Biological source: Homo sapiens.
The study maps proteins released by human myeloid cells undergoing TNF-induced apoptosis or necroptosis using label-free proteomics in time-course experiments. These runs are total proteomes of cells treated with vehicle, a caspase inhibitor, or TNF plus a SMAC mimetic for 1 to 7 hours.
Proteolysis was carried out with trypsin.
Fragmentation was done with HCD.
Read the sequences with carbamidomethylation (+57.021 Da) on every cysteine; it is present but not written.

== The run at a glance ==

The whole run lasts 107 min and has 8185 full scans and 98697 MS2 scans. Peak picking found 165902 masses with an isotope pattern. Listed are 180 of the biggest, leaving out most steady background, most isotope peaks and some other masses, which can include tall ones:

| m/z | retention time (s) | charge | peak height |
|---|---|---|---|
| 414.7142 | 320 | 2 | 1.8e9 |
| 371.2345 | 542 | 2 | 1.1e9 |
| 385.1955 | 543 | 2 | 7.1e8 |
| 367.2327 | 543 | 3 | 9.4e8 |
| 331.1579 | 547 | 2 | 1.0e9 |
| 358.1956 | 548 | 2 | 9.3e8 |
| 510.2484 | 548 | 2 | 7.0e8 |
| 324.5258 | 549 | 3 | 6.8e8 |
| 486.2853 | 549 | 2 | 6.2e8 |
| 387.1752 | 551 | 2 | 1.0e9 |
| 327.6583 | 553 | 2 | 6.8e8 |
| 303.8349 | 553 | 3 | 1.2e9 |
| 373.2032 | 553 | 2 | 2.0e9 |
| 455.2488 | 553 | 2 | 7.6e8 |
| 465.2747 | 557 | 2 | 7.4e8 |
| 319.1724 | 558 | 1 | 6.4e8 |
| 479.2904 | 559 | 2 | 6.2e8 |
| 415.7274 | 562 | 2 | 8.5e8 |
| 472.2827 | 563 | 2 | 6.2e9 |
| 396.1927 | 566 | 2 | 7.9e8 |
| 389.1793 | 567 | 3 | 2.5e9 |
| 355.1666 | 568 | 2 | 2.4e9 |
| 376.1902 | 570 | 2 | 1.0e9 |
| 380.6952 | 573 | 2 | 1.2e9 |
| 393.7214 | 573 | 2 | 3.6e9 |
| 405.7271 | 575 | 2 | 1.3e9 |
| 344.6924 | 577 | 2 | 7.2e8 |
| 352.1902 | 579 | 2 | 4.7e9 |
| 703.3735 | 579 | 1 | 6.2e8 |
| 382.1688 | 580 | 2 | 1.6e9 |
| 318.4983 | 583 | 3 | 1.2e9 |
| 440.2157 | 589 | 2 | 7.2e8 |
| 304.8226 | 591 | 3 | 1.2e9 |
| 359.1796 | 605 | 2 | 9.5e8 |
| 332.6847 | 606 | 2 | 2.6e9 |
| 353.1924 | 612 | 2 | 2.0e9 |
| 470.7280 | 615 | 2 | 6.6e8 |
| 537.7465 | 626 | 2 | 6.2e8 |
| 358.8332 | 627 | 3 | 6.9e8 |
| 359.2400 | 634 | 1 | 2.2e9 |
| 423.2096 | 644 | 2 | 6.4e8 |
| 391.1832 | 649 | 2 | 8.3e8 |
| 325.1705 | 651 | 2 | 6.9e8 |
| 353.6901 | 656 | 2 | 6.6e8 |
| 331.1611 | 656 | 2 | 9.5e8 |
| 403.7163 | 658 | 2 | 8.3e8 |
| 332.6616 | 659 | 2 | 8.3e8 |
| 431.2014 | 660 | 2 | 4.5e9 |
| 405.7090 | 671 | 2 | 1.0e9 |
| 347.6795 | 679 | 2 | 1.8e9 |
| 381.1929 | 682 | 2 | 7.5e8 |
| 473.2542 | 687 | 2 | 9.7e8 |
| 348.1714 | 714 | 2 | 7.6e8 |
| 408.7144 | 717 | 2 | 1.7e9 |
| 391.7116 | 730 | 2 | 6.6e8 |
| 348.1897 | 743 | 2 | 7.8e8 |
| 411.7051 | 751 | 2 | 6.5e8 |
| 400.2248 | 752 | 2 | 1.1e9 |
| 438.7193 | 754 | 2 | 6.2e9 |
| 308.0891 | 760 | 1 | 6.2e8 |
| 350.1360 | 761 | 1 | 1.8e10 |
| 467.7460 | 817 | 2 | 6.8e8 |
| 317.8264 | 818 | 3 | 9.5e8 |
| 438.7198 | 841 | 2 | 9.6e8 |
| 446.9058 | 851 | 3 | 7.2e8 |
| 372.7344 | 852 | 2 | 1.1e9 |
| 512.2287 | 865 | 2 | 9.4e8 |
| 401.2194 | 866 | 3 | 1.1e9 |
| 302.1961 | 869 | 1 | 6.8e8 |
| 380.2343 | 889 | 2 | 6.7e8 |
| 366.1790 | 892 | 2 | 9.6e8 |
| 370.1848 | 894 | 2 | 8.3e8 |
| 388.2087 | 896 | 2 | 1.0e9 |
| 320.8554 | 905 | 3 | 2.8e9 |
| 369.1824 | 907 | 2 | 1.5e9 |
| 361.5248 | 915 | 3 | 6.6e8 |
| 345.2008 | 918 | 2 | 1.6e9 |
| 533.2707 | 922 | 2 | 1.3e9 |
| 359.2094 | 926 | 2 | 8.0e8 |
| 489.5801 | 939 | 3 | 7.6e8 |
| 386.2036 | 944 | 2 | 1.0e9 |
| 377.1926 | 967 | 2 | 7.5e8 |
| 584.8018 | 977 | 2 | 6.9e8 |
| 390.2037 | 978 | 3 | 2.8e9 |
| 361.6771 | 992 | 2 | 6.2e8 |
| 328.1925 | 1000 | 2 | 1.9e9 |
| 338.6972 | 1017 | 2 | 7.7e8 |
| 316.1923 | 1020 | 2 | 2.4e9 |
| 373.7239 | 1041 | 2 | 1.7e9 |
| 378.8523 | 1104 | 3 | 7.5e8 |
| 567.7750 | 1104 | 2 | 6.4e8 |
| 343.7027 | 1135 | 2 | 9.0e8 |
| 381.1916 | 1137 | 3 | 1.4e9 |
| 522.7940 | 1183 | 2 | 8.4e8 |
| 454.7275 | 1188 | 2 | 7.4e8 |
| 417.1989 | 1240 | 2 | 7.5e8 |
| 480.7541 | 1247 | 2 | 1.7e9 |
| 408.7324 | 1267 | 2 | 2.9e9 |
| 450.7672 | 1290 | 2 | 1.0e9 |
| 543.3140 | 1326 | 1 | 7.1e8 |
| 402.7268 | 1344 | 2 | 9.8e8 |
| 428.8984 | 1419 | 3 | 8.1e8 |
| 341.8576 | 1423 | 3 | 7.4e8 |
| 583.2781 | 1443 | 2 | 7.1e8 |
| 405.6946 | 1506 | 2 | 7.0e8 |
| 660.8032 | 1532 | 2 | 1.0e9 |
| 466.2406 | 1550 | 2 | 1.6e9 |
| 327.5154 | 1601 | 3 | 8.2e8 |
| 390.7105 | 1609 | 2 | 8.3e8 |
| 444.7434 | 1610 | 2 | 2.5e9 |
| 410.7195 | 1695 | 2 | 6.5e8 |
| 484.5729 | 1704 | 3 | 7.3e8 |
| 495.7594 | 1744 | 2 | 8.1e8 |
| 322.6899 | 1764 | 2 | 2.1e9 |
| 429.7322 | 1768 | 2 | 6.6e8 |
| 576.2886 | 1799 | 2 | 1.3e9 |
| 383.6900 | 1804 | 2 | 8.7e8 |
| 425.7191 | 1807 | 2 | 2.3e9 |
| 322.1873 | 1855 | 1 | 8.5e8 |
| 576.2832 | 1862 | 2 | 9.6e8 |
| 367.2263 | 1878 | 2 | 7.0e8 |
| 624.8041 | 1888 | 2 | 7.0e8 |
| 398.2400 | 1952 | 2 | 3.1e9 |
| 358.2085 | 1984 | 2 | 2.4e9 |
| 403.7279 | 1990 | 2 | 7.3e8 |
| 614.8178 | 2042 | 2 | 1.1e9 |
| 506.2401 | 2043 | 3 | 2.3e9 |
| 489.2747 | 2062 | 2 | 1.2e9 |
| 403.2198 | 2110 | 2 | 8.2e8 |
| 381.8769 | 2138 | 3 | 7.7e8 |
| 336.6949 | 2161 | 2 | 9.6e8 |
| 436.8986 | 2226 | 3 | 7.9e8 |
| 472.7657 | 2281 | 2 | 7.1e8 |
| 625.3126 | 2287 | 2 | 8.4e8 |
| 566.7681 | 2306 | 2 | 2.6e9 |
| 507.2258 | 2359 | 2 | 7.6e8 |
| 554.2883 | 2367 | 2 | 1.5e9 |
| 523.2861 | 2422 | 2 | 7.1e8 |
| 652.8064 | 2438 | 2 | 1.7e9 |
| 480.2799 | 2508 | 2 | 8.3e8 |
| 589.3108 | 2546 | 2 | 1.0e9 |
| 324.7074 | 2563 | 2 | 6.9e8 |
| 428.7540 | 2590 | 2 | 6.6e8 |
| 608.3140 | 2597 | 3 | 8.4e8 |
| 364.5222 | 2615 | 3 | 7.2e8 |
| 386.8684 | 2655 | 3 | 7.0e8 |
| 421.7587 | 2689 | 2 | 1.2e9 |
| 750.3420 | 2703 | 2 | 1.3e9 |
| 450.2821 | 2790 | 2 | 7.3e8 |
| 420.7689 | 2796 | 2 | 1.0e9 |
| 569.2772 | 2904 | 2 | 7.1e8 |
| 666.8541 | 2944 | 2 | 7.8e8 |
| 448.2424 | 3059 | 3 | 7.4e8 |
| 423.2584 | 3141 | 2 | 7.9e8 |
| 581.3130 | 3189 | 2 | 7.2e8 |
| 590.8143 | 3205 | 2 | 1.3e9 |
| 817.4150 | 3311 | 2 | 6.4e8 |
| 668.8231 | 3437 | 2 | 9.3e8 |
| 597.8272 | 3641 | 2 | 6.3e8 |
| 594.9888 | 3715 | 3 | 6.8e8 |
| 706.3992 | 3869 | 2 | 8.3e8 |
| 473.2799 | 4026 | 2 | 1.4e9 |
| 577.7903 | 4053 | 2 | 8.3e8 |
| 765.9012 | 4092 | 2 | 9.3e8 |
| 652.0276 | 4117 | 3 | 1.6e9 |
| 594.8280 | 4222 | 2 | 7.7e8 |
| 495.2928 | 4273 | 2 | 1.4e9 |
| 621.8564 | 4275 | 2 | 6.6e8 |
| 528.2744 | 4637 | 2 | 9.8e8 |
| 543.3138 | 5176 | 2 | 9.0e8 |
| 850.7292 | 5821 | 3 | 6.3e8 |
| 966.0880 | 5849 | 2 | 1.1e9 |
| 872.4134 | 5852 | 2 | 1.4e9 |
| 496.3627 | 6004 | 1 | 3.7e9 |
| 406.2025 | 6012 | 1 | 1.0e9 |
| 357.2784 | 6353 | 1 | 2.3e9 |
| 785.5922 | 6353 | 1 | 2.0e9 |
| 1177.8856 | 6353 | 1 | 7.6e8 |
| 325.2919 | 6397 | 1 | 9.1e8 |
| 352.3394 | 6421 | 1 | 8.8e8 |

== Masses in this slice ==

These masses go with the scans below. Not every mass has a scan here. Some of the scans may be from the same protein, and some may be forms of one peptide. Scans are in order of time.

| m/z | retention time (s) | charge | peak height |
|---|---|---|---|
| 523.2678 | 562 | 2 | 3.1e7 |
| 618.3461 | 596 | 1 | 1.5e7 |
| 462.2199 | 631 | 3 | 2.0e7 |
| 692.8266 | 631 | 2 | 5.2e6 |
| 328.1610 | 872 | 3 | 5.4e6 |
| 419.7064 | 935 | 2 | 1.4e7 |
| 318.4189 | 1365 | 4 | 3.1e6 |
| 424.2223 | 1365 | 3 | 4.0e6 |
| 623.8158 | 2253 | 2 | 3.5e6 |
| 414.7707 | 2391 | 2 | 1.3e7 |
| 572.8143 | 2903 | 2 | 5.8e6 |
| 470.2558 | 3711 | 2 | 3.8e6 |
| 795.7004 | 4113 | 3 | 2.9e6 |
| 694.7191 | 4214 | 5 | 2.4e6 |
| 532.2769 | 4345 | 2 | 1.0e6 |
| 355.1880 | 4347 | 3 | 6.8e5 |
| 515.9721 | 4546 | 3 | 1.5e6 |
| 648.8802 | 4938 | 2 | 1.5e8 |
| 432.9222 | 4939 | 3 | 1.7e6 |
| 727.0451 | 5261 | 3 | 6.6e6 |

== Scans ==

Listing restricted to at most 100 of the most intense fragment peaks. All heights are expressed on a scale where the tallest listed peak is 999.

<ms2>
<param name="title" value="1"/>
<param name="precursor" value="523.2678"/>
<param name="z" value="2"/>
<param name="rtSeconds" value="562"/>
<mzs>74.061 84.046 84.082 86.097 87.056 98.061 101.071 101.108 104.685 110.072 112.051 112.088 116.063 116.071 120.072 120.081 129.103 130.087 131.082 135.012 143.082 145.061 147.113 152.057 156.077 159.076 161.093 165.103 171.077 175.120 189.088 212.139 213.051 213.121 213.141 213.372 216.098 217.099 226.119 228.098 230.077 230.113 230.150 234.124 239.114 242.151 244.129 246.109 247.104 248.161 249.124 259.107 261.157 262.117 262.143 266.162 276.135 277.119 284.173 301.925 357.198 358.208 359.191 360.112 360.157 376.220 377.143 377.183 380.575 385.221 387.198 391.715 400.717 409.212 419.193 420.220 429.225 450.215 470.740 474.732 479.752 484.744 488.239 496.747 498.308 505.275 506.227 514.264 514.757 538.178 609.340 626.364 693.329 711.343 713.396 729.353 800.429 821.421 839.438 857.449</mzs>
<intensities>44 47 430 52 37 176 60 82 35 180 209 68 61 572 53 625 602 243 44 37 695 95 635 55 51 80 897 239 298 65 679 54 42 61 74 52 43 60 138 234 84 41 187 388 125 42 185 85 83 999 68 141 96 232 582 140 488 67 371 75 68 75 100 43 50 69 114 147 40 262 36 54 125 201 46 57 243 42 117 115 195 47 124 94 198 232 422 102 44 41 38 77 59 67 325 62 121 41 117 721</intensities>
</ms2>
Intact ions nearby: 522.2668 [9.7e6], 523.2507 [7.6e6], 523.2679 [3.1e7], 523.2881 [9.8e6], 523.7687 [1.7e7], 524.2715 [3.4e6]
Fragment matches: y1 (147.113), y2 (284.173), y3 (385.221), y4 (498.308), y5 (626.364), y6 (713.396), y6^2 (357.198), y7 (800.429), y7^2 (400.717), y8 (857.449), y8^2 (429.225), y9^2 (479.752), b2 (189.088), b3 (246.109), b9^2 (450.215), y1-H2O (129.103), y1-NH3 (130.087), y2-H2O (266.162), y5-NH3 (609.340), y7-H2O^2 (391.715), y8-H2O (839.438), y8-H2O^2 (420.220), b2-H2O (171.077), b3-H2O (228.098), a2 (161.093), p-H2O^2 (514.264), p-NH3^2 (514.757), imm(T) (74.061), imm(Q-NH3) (84.046), imm(K-NH3) (84.082), imm(L/I) (86.097), imm(Q) (101.071), imm(K) (101.108), imm(H) (110.072)
Peptide call: STGSSQLTHK [firm, 99%]

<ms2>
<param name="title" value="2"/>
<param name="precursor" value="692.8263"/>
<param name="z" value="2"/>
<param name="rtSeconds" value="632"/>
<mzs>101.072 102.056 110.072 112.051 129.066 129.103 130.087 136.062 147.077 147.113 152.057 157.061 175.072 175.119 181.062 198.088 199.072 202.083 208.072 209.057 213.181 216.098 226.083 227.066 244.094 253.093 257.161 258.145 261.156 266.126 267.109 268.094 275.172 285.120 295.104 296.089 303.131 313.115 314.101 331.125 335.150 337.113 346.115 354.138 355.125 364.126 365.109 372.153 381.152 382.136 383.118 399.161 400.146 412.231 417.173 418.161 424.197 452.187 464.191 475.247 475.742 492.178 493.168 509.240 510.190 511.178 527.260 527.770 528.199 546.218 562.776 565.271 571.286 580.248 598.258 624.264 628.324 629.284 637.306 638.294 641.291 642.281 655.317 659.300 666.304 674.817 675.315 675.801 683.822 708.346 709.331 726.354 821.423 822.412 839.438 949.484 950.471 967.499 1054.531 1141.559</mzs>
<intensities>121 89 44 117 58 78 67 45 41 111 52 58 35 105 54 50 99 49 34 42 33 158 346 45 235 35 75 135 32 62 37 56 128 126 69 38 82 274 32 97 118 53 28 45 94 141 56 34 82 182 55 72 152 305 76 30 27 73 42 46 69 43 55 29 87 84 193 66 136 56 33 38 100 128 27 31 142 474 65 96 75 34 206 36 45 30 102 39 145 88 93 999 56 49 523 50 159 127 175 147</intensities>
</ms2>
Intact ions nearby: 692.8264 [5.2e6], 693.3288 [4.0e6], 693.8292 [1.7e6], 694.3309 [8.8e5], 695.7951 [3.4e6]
Fragment matches: y1 (147.113), y2 (275.172), y3 (412.231), y4 (527.260), y5 (655.317), y6 (726.354), y7 (839.438), y8 (967.499), y9 (1054.531), y9^2 (527.770), y10 (1141.559), y10^2 (571.286), b2 (244.094), b3 (331.125), b4 (418.161), b5 (546.218), b6 (659.300), y1-H2O (129.103), y1-NH3 (130.087), y2-H2O (257.161), y2-NH3 (258.145), y5-H2O (637.306), y5-NH3 (638.294), y6-H2O (708.346), y6-NH3 (709.331), y7-H2O (821.423), y7-NH3 (822.412), y8-H2O (949.484), y8-NH3 (950.471), y8-H2O^2 (475.247), y8-NH3^2 (475.742), y10-NH3^2 (562.776), b2-H2O (226.083), b2-NH3 (227.066), b3-H2O (313.115), b3-NH3 (314.101), b4-H2O (400.146), b6-H2O (641.291), a1 (102.056), a2 (216.098), a3 (303.131), p-H2O^2 (683.822), SS-CO internal (147.077), SS-H2O internal (157.061), SS internal (175.072), NS internal (202.083), DH internal (253.093), HQ internal (266.126), QDH internal (381.152), NSSQ internal (417.173), AQDH internal (452.187), imm(Q) (101.072), imm(H) (110.072)
Peptide call: ENSSQIAQDHQK [firm, 99%]

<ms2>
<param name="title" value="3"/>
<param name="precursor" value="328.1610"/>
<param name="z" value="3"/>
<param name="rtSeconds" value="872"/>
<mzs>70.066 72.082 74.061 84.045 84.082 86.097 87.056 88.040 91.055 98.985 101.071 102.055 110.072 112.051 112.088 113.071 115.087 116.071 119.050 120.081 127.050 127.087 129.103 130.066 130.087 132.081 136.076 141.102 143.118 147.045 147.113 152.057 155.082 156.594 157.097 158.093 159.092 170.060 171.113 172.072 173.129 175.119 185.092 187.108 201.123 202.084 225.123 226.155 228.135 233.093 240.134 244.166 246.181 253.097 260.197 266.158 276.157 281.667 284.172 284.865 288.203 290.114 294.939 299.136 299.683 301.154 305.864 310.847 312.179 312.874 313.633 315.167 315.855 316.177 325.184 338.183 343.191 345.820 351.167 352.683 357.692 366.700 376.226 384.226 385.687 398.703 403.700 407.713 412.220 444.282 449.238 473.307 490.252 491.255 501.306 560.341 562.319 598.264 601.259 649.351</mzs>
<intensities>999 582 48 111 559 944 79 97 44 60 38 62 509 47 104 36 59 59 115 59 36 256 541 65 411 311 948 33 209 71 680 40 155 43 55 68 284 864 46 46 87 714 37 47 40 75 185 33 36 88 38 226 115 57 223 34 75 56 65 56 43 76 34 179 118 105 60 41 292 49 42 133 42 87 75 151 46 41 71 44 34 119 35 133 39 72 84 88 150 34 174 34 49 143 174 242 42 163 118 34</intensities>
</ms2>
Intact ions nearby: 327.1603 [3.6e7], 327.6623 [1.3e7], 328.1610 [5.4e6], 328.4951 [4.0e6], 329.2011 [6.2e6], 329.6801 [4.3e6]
Fragment matches: y1 (175.119), y2 (312.179), y2^2 (156.594), y3 (449.238), y3^2 (225.123), y4 (562.319), y4^2 (281.667), y5 (649.351), y5^2 (325.184), y6^2 (398.703), y1-NH3 (158.093), y5-H2O^2 (316.177), y6-CH4SO^2 (366.700), SLH internal (338.183), imm(L/I) (86.097), imm(H) (110.072), imm(R-NH3) (112.088), imm(W) (159.092)
Peptide call: WM[Oxidation]SLHHR [firm, 99%]

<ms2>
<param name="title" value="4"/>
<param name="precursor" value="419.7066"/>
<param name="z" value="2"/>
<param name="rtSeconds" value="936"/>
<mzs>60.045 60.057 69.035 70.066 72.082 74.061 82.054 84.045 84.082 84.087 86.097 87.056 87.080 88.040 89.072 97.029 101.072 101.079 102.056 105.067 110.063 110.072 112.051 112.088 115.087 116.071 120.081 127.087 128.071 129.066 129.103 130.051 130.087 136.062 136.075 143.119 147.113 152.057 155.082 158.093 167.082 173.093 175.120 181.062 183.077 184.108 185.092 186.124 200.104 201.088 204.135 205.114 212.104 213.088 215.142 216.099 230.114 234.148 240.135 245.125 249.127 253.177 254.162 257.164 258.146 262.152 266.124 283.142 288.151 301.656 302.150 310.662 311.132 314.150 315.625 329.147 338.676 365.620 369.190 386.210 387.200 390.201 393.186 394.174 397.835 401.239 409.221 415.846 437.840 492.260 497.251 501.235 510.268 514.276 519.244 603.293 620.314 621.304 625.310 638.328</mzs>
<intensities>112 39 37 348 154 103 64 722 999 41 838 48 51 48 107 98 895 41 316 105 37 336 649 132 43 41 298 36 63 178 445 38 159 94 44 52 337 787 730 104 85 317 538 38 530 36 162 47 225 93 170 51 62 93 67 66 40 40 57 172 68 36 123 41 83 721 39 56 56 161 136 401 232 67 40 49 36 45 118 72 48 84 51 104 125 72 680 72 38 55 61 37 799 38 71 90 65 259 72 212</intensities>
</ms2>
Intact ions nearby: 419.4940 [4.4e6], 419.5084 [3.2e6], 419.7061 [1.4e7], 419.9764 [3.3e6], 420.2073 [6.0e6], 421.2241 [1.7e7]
Fragment matches: y1 (175.120), y2 (262.152), y3 (409.221), y4 (510.268), y5 (638.328), b2 (201.088), b3 (329.147), y1-NH3 (158.093), y2-NH3 (245.125), y4-H2O (492.260), y5-H2O (620.314), y5-NH3 (621.304), y5-H2O^2 (310.662), b2-H2O (183.077), b3-H2O (311.132), a1 (102.056), a2 (173.093), imm(S) (60.045), imm(T) (74.061), imm(E-H2O) (84.045), imm(Q) (101.072), imm(R-NH3) (112.088), imm(F) (120.081)
Peptide call: EAQTFSR [firm, 99%]

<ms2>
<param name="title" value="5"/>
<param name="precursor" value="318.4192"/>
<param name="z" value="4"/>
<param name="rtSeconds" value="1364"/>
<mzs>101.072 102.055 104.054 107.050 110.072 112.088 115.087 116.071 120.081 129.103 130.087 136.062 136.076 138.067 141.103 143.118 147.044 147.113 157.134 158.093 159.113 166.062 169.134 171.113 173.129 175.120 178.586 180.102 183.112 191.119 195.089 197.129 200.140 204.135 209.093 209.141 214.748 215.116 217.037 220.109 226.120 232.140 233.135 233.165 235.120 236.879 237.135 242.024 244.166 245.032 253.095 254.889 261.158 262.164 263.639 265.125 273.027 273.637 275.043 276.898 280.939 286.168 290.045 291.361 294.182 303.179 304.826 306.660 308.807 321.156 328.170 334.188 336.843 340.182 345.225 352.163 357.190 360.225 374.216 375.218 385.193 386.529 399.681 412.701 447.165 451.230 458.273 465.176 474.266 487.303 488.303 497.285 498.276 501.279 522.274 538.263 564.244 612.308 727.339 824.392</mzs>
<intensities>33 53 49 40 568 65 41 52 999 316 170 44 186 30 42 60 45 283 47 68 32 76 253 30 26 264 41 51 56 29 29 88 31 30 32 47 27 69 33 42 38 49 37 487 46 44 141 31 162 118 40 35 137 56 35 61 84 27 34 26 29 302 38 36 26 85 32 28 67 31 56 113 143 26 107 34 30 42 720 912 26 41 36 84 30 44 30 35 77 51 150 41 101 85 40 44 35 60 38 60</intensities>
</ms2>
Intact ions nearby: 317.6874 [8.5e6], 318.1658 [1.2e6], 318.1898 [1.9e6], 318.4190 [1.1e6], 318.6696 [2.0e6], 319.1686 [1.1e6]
Fragment matches: y1 (147.113), y2 (261.158), y3 (360.225), y4 (497.285), y5 (612.308), y5^2 (306.660), y6 (727.339), y7 (824.392), y7^2 (412.701), y8^3 (321.156), y10^3 (386.529), y1-H2O (129.103), y1-NH3 (130.087), imm(H) (110.072)
Peptide call: IPVHPN[Deamidated]DHVNK [firm, 99%]

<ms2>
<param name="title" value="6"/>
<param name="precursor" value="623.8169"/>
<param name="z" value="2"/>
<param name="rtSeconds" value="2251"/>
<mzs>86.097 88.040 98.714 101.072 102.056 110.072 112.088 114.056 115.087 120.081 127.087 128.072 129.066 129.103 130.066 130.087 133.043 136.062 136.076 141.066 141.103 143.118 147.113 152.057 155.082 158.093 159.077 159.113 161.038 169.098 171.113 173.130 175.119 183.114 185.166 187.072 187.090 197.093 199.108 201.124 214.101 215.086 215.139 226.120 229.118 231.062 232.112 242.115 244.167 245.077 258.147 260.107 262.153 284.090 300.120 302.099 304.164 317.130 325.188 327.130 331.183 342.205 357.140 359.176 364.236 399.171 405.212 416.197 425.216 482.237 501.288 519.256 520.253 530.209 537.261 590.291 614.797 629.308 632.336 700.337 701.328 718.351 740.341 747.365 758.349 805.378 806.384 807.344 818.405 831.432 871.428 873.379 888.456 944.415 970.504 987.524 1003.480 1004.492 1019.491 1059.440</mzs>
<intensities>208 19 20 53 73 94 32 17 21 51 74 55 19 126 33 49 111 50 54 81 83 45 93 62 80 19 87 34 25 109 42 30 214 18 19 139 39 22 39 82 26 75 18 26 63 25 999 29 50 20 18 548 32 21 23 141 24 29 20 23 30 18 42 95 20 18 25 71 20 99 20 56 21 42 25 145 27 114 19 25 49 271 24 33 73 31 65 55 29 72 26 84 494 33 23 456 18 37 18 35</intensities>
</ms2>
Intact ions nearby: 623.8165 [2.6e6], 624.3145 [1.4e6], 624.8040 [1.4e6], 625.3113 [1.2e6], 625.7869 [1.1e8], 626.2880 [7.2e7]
Fragment matches: y1 (175.119), y2 (304.164), y3 (405.212), y4 (519.256), y5 (590.291), y6 (718.351), y7 (831.432), y8 (888.456), y9 (987.524), b2 (260.107), b3 (359.176), b4 (416.197), y1-NH3 (158.093), y6-H2O (700.337), y6-NH3 (701.328), y8-NH3 (871.428), y9-NH3 (970.504), a1 (133.043), a2 (232.112), a3 (331.183), GI-CO internal (143.118), GI internal (171.113), imm(L/I) (86.097), imm(Q) (101.072), imm(E) (102.056), imm(R-NH3) (112.088)
Peptide call: CVVGIQANTER [firm, 99%]

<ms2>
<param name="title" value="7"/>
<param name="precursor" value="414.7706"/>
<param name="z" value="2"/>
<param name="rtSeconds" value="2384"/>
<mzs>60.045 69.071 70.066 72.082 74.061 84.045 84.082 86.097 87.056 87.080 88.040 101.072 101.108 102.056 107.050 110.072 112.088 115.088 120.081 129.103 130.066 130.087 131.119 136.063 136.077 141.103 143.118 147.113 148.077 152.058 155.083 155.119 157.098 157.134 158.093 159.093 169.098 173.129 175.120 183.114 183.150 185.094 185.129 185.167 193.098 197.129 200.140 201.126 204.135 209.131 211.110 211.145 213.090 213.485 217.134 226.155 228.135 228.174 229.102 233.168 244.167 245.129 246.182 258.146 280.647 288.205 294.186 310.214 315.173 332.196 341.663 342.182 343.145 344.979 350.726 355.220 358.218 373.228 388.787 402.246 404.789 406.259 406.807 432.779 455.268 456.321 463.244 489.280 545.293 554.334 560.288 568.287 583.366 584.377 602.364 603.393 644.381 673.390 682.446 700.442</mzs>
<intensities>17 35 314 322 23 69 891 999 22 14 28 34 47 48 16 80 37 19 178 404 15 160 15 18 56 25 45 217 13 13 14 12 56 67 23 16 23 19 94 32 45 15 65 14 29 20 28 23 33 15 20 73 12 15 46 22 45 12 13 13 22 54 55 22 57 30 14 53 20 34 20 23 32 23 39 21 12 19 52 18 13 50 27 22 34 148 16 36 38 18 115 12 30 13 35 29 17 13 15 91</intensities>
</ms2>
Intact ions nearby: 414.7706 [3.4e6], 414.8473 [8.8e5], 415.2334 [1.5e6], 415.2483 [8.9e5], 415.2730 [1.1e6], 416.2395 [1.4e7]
Fragment matches: y1 (147.113), y2 (246.182), y4 (456.321), y5 (603.393), y6 (700.442), y6^2 (350.726), b2 (226.155), b3 (373.228), b5 (583.366), y1-H2O (129.103), y1-NH3 (130.087), y2-H2O (228.174), b2-NH3 (209.131), b3-H2O (355.220), a1 (101.108), p-NH3^2 (406.259), PL-CO internal (183.150), PL internal (211.145), PF-CO internal (217.134), PF internal (245.129), PLV internal (310.214), PFP internal (342.182), PFPL internal (455.268), PFPLV internal (554.334), imm(P) (70.066), imm(V) (72.082), imm(K-NH3) (84.082), imm(L/I) (86.097), imm(F) (120.081)
Peptide call: KPFPLVK [good, 90%]

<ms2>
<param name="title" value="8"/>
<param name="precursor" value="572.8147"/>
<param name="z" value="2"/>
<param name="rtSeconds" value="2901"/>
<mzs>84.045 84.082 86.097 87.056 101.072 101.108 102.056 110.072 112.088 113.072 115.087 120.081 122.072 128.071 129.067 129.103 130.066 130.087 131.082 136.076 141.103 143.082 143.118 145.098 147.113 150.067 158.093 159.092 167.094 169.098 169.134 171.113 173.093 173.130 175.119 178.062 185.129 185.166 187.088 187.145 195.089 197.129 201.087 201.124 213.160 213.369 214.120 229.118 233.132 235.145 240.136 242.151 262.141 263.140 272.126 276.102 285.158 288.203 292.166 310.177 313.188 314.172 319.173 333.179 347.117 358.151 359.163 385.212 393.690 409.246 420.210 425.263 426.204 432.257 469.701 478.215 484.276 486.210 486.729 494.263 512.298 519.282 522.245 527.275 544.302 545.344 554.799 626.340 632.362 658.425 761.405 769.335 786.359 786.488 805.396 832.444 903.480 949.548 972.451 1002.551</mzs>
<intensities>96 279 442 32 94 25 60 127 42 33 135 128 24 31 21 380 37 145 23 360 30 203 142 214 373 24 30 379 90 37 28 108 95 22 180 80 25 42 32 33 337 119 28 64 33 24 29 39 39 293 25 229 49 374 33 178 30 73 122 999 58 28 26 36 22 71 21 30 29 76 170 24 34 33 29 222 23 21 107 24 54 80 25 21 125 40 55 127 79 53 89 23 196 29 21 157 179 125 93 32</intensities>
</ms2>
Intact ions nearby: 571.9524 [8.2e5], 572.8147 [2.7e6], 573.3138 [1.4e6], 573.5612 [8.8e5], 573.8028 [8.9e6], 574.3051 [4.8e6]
Fragment matches: y1 (147.113), y2 (262.141), y3 (333.179), y4 (420.210), y5 (519.282), y6 (632.362), y7 (761.405), y8 (832.444), y9 (903.480), y10 (1002.551), b2 (143.082), b3 (242.151), b4 (313.188), y1-H2O (129.103), y1-NH3 (130.087), a2 (115.087), AAE internal (272.126), AEL internal (314.172), AAEL internal (385.212), imm(E-H2O) (84.045), imm(K-NH3) (84.082), imm(L/I) (86.097), imm(K) (101.108), imm(E) (102.056)
Peptide call: AAVAAELVSADK [firm, 99%]

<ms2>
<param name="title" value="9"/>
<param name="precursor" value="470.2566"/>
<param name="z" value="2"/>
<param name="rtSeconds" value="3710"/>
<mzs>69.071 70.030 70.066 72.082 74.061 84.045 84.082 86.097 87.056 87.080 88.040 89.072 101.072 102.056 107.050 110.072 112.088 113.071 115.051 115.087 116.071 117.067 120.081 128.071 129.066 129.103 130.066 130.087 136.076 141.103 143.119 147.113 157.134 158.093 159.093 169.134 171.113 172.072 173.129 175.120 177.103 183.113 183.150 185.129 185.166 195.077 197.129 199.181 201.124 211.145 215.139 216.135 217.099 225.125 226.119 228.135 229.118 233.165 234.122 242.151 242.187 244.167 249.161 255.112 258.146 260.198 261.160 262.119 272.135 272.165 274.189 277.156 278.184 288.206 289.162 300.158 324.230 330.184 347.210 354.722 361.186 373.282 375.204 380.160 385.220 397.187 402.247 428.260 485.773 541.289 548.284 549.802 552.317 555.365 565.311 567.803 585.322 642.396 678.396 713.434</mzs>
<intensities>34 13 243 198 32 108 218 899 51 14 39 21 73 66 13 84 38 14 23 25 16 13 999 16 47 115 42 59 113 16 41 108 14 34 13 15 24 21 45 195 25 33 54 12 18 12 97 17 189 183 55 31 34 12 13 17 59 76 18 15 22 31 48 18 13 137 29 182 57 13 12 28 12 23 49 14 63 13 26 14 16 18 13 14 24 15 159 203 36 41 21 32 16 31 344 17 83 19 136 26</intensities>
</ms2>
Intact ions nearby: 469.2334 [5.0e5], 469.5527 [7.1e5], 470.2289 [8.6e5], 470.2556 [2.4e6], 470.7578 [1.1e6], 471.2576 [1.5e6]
Fragment matches: y1 (175.120), y2 (289.162), y3 (402.247), y4 (565.311), y5 (678.396), b2 (115.051), b3 (262.119), b4 (375.204), y1-NH3 (158.093), y2-NH3 (272.135), y3-NH3 (385.220), y4-NH3 (548.284), a2 (87.056), a3 (234.122), a4 (347.210), LN internal (228.135), FL-CO internal (233.165), LY-CO internal (249.161), FL internal (261.160), LY internal (277.156), imm(L/I) (86.097), imm(R-NH3) (112.088), imm(F) (120.081), imm(Y) (136.076)
Peptide call: GGFLYLNR [firm, 99%]

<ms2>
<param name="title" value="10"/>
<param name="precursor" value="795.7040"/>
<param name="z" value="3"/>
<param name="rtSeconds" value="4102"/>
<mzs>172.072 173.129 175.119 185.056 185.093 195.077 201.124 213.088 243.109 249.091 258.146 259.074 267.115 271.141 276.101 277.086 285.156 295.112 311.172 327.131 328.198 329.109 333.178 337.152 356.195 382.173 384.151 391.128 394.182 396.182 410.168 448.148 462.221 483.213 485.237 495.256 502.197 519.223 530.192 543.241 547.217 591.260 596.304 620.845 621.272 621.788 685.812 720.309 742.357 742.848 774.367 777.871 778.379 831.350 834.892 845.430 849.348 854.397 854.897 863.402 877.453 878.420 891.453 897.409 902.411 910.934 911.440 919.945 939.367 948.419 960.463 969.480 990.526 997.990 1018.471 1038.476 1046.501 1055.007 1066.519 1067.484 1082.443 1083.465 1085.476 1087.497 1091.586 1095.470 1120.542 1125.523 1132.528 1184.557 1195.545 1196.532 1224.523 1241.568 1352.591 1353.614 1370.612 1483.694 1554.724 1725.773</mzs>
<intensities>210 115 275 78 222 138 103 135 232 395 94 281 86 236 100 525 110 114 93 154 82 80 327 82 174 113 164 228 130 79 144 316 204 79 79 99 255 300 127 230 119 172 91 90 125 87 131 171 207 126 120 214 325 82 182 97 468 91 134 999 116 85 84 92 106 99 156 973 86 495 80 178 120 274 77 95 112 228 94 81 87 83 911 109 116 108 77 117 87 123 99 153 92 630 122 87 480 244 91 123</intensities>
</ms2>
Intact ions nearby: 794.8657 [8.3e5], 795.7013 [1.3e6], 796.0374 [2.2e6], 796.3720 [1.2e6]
Fragment matches: y3 (333.178), y4 (462.221), y5 (591.260), y6 (720.309), y7 (849.348), y8 (948.419), y9 (1085.476), y9^2 (543.241), y10 (1184.557), y11 (1241.568), y12 (1370.612), y12^2 (685.812), y13 (1483.694), y13^2 (742.357), y14 (1554.724), y14^2 (777.871), y15^2 (834.892), y16^2 (863.402), y17^2 (919.945), y18^2 (969.480), y19^2 (997.990), y20^2 (1055.007), b2 (277.086), b3 (391.128), b4 (448.148), b5 (547.217), b9 (902.411), y2-H2O (258.146), y7-H2O (831.350), y12-H2O (1352.591), y16-H2O^2 (854.397), y16-NH3^2 (854.897), y17-H2O^2 (910.934), y17-NH3^2 (911.440), y18-H2O^2 (960.463), y20-NH3^2 (1046.501), b2-CH4SO (213.088), b2-H2O (259.074), b3-CH4SO (327.131), b4-CH4SO (384.151), b5-NH3 (530.192), b6-CH4SO (596.304), a2 (249.091), a5 (519.223), p-CH4SO^3 (774.367), NG internal (172.072), GNA internal (243.109), NGV internal (271.141), LGN internal (285.156), LGNA internal (356.195), y14^2 13C (778.379)
Peptide call: M[Oxidation]ENGVLGNALEGVHVEEEEGEK [firm, 99%]

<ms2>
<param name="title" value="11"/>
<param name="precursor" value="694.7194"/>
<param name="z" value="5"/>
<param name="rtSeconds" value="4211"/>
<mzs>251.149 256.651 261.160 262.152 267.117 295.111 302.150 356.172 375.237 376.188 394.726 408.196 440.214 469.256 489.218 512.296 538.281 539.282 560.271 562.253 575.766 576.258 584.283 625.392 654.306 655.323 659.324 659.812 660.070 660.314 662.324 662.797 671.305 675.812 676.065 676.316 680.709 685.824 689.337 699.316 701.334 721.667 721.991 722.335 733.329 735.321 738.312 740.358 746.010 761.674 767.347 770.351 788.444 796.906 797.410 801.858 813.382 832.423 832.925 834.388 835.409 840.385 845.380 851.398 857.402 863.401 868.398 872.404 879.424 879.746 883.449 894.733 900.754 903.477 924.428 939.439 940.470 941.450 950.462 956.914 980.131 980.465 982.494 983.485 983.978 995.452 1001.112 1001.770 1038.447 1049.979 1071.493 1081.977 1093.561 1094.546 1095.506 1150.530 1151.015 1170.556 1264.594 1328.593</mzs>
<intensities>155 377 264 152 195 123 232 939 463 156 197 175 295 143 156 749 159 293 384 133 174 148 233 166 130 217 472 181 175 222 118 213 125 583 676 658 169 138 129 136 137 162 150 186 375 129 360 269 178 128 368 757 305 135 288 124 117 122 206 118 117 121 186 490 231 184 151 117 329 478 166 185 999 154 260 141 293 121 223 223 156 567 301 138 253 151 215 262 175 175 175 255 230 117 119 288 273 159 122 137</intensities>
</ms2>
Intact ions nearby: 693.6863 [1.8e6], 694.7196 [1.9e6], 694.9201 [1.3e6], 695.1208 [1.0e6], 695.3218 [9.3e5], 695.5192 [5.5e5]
Fragment matches: y2 (262.152), y3 (375.237), y4 (512.296), y4^2 (256.651), y6 (788.444), y6^2 (394.726), y7 (903.477), y10 (1328.593), y11^2 (733.329), y11^3 (489.218), y12^2 (801.858), y13^2 (845.380), y18^2 (1081.977), y18^3 (721.667), y19^2 (1150.530), y19^3 (767.347), y22^3 (868.398), y23^3 (900.754), y26^3 (1001.112), b3 (356.172), b4 (469.256), b5 (584.283), b6 (655.323), b7 (770.351), b9 (924.428), b10 (1071.493), b11 (1170.556), b12^2 (654.306), b16^2 (834.388), y11-CH4SO^2 (701.334), y13-CH4SO^2 (813.382), y18-CH4SO^2 (1049.979), y21-H2O^2 (1264.594), PGF internal (302.150), FLD internal (376.188), PGFVH internal (538.281)
Peptide call: AHFLDADPGFVHSDGTISHHDM[Oxidation]YDYLHLSR [firm, 99%]

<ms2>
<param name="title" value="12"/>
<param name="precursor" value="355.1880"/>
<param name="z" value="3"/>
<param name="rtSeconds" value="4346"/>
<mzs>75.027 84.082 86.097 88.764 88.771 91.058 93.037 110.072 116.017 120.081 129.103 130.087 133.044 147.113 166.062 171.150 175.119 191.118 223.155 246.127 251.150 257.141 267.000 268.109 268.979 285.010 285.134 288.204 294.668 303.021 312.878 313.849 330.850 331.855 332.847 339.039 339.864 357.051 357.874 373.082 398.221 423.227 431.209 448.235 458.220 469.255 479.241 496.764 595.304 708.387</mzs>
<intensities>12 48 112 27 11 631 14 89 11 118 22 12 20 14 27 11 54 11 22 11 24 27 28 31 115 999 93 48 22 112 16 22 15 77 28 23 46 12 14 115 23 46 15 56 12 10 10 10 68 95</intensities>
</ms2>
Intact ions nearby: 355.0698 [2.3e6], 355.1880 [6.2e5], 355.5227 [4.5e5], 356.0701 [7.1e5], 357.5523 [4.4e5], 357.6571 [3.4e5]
Fragment matches: y1 (175.119), y2 (288.204), y3 (448.235), y4 (595.304), y5 (708.387), y6^2 (423.227), y7^2 (496.764), b4 (469.255), y3-NH3 (431.209), a2 (191.118), FHL internal (398.221), imm(L/I) (86.097), imm(H) (110.072), imm(F) (120.081), imm(C(cam)) (133.044)
Peptide call: AFHLFCLR [firm, 99%]

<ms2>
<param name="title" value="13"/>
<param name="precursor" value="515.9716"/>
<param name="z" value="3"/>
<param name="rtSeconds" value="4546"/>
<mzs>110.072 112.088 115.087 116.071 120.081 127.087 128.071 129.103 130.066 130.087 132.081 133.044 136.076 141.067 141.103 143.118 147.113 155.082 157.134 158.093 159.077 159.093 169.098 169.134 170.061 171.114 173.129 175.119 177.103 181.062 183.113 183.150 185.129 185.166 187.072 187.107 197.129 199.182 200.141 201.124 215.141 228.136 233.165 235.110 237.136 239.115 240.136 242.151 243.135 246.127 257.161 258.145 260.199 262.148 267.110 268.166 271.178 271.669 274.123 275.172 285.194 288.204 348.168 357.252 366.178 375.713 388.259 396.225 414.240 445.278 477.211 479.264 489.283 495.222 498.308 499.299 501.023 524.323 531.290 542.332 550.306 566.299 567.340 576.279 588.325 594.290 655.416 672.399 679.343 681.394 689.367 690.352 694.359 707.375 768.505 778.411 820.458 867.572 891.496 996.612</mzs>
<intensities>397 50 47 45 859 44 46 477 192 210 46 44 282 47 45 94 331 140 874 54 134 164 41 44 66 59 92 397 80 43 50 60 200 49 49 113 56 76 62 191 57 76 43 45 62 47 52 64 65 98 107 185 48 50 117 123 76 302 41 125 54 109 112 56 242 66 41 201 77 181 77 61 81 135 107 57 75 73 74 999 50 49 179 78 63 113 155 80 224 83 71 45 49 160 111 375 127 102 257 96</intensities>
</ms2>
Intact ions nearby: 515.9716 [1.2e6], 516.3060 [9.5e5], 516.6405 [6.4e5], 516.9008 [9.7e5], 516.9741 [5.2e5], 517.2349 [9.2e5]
Fragment matches: y1 (147.113), y2 (275.172), y3 (388.259), y4 (445.278), y5 (542.332), y5^2 (271.669), y6 (655.416), y7 (768.505), y8 (867.572), y9 (996.612), y10^2 (567.340), y12^2 (681.394), b2 (185.129), b5 (550.306), b6 (679.343), b7 (778.411), b8 (891.496), y1-H2O (129.103), y1-NH3 (130.087), y2-H2O (257.161), y2-NH3 (258.145), a2 (157.134), PG-CO internal (127.087), GL-CO internal (143.118), PG internal (155.082), GL internal (171.114), IE-CO internal (215.141), VH internal (237.136), HE-CO internal (239.115), LQ internal (242.151), IE internal (243.135), HE internal (267.110), LPG internal (268.166), EVH-H2O internal (348.168), EVH internal (366.178), PGLQ internal (396.225), IEVH internal (479.264), EVHE internal (495.222), imm(H) (110.072)
Peptide call: AIEVHEVLLPGLQK [firm, 99%]

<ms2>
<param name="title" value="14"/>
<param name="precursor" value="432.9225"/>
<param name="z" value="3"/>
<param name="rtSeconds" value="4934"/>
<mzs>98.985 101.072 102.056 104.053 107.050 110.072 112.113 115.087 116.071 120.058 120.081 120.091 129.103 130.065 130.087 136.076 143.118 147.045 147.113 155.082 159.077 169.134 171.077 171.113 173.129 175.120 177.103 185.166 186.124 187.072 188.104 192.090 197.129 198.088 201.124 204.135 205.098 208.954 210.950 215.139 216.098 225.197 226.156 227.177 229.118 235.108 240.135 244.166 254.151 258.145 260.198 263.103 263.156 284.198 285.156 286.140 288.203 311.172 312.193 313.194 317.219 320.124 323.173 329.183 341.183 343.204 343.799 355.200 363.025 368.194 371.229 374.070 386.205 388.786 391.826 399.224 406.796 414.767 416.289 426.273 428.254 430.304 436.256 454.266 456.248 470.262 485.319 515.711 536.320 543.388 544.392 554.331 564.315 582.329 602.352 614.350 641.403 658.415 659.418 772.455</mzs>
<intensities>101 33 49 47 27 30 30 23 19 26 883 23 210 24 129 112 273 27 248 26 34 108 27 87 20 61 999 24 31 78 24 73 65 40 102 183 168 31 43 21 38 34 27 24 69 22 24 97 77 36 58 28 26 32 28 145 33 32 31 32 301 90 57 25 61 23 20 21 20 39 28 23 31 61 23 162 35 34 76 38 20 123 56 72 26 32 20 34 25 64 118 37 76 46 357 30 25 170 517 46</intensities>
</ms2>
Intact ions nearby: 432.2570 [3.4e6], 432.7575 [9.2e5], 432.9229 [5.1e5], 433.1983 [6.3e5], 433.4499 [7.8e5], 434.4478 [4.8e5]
Fragment matches: y1 (147.113), y2 (204.135), y3 (317.219), y4 (416.289), y6 (602.352), y8 (772.455), b2 (197.129), b3 (254.151), b4 (341.183), b5 (454.266), b7 (582.329), y1-H2O (129.103), y1-NH3 (130.087), y2-H2O (186.124), b4-H2O (323.173), b5-H2O (436.256), b7-H2O (564.315), a2 (169.134), a3 (226.156), a5 (426.273), a7 (554.331), GSL-H2O internal (240.135), GSL internal (258.145), GEV internal (286.140), GSLA internal (329.183), IGEV internal (399.224), imm(E) (102.056)
Peptide call: PVGSLAGIGEVLGK [firm, 99%]

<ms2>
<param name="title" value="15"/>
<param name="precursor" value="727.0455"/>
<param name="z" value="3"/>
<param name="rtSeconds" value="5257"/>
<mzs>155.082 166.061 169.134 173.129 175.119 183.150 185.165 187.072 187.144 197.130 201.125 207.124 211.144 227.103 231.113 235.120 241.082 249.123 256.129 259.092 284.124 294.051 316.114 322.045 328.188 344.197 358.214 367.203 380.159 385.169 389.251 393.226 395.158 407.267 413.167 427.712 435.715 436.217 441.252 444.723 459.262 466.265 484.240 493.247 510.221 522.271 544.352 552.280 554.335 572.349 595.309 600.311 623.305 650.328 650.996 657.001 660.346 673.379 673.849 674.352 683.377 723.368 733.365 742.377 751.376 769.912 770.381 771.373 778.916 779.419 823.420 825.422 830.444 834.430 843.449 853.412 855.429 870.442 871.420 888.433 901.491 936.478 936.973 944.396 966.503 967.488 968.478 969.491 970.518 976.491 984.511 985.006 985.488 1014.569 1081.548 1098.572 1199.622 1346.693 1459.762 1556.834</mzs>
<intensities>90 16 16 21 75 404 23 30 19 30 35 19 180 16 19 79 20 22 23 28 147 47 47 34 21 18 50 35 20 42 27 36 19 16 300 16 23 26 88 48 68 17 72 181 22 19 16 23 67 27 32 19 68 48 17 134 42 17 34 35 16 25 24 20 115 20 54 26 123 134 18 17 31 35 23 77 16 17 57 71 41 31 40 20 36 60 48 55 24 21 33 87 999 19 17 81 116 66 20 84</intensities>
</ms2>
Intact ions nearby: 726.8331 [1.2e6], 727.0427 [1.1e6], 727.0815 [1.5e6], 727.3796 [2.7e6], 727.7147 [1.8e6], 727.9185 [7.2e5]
Fragment matches: y1 (175.119), y3 (393.226), y4 (522.271), y5 (650.328), y6 (751.376), y7 (888.433), y7^2 (444.723), y8 (985.488), y8^2 (493.247), y9 (1098.572), y10 (1199.622), y10^2 (600.311), y11 (1346.693), y11^2 (673.849), y12 (1459.762), y13 (1556.834), y13^2 (778.916), y16^2 (936.478), y17^2 (985.006), y17^3 (657.001), b2 (211.144), b6 (623.305), y6-H2O (733.365), y7-H2O^2 (435.715), y8-H2O (967.488), y8-H2O^2 (484.240), y13-H2O^2 (769.912), y14-H2O^2 (834.430), y17-NH3^2 (976.491), a2 (183.150), a6 (595.309), PG internal (155.082), GE internal (187.072), PH-CO internal (207.124), EP internal (227.103), FT-H2O internal (231.113), PH internal (235.120), EE-H2O internal (241.082), FT internal (249.123), EE internal (259.092), PGE internal (284.124), GEE internal (316.114), PLF internal (358.214), PGEE internal (413.167), PLFT internal (459.262), PGEEP internal (510.221), PLFTI internal (572.349), y11^2 13C (674.352), y13^2 13C (779.419), y16^2 13C (936.973)
Peptide call: PLPGEEPLFTIPHTQEAFR [firm, 99%]

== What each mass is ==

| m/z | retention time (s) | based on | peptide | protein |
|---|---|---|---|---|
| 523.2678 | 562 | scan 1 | STGSSQLTHK | BAZ1B |
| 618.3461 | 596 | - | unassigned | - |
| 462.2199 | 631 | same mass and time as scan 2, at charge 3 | ENSSQIAQDHQK | BAZ1B |
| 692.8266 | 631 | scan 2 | ENSSQIAQDHQK | BAZ1B |
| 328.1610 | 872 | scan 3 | WM[Oxidation]SLHHR | PAFAH1B3 |
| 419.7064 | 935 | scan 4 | EAQTFSR | BAZ1B |
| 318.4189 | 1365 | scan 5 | IPVHPN[Deamidated]DHVNK | FH |
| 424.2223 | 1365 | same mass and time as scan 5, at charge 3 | IPVHPN[Deamidated]DHVNK | FH |
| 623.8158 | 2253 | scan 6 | CVVGIQANTER | FH |
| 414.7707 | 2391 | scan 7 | KPFPLVK | BAZ1B |
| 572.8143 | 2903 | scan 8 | AAVAAELVSADK | NASP |
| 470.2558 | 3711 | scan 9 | GGFLYLNR | BAZ1B |
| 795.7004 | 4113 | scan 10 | M[Oxidation]ENGVLGNALEGVHVEEEEGEK | NASP |
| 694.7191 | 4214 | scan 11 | AHFLDADPGFVHSDGTISHHDM[Oxidation]YDYLHLSR | PAFAH1B3 |
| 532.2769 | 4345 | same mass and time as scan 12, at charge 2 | AFHLFCLR | BAZ1B |
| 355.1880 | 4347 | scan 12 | AFHLFCLR | BAZ1B |
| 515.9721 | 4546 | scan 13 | AIEVHEVLLPGLQK | FH |
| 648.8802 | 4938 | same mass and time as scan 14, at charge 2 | PVGSLAGIGEVLGK | BANF1 |
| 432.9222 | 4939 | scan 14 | PVGSLAGIGEVLGK | BANF1 |
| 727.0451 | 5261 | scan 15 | PLPGEEPLFTIPHTQEAFR | BAZ1B |

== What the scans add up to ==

- Scans 1, 2, 4, 7, 9, 12 and 15: 7 peptides of Tyrosine-protein kinase BAZ1B (BAZ1B, Q9UIG0). These scans cover residues 8-33, 54-63, 164-175, 646-653, 1158-1164 and 1208-1215 of its 1483 residues.
- Scans 3 and 11: 2 peptides of Platelet-activating factor acetylhydrolase IB subunit alpha1 (PAFAH1B3, Q15102). These scans cover residues 23-29 and 169-198 of its 231 residues.
- Scans 5, 6 and 13: 3 peptides of Fumarate hydratase, mitochondrial (FH, P07954). These scans cover residues 173-183, 200-213 and 434-444 of its 510 residues.
- Scans 8 and 10: 2 peptides of Nuclear autoantigenic sperm protein (NASP, P49321). These scans cover residues 9-20 and 101-122 of its 788 residues.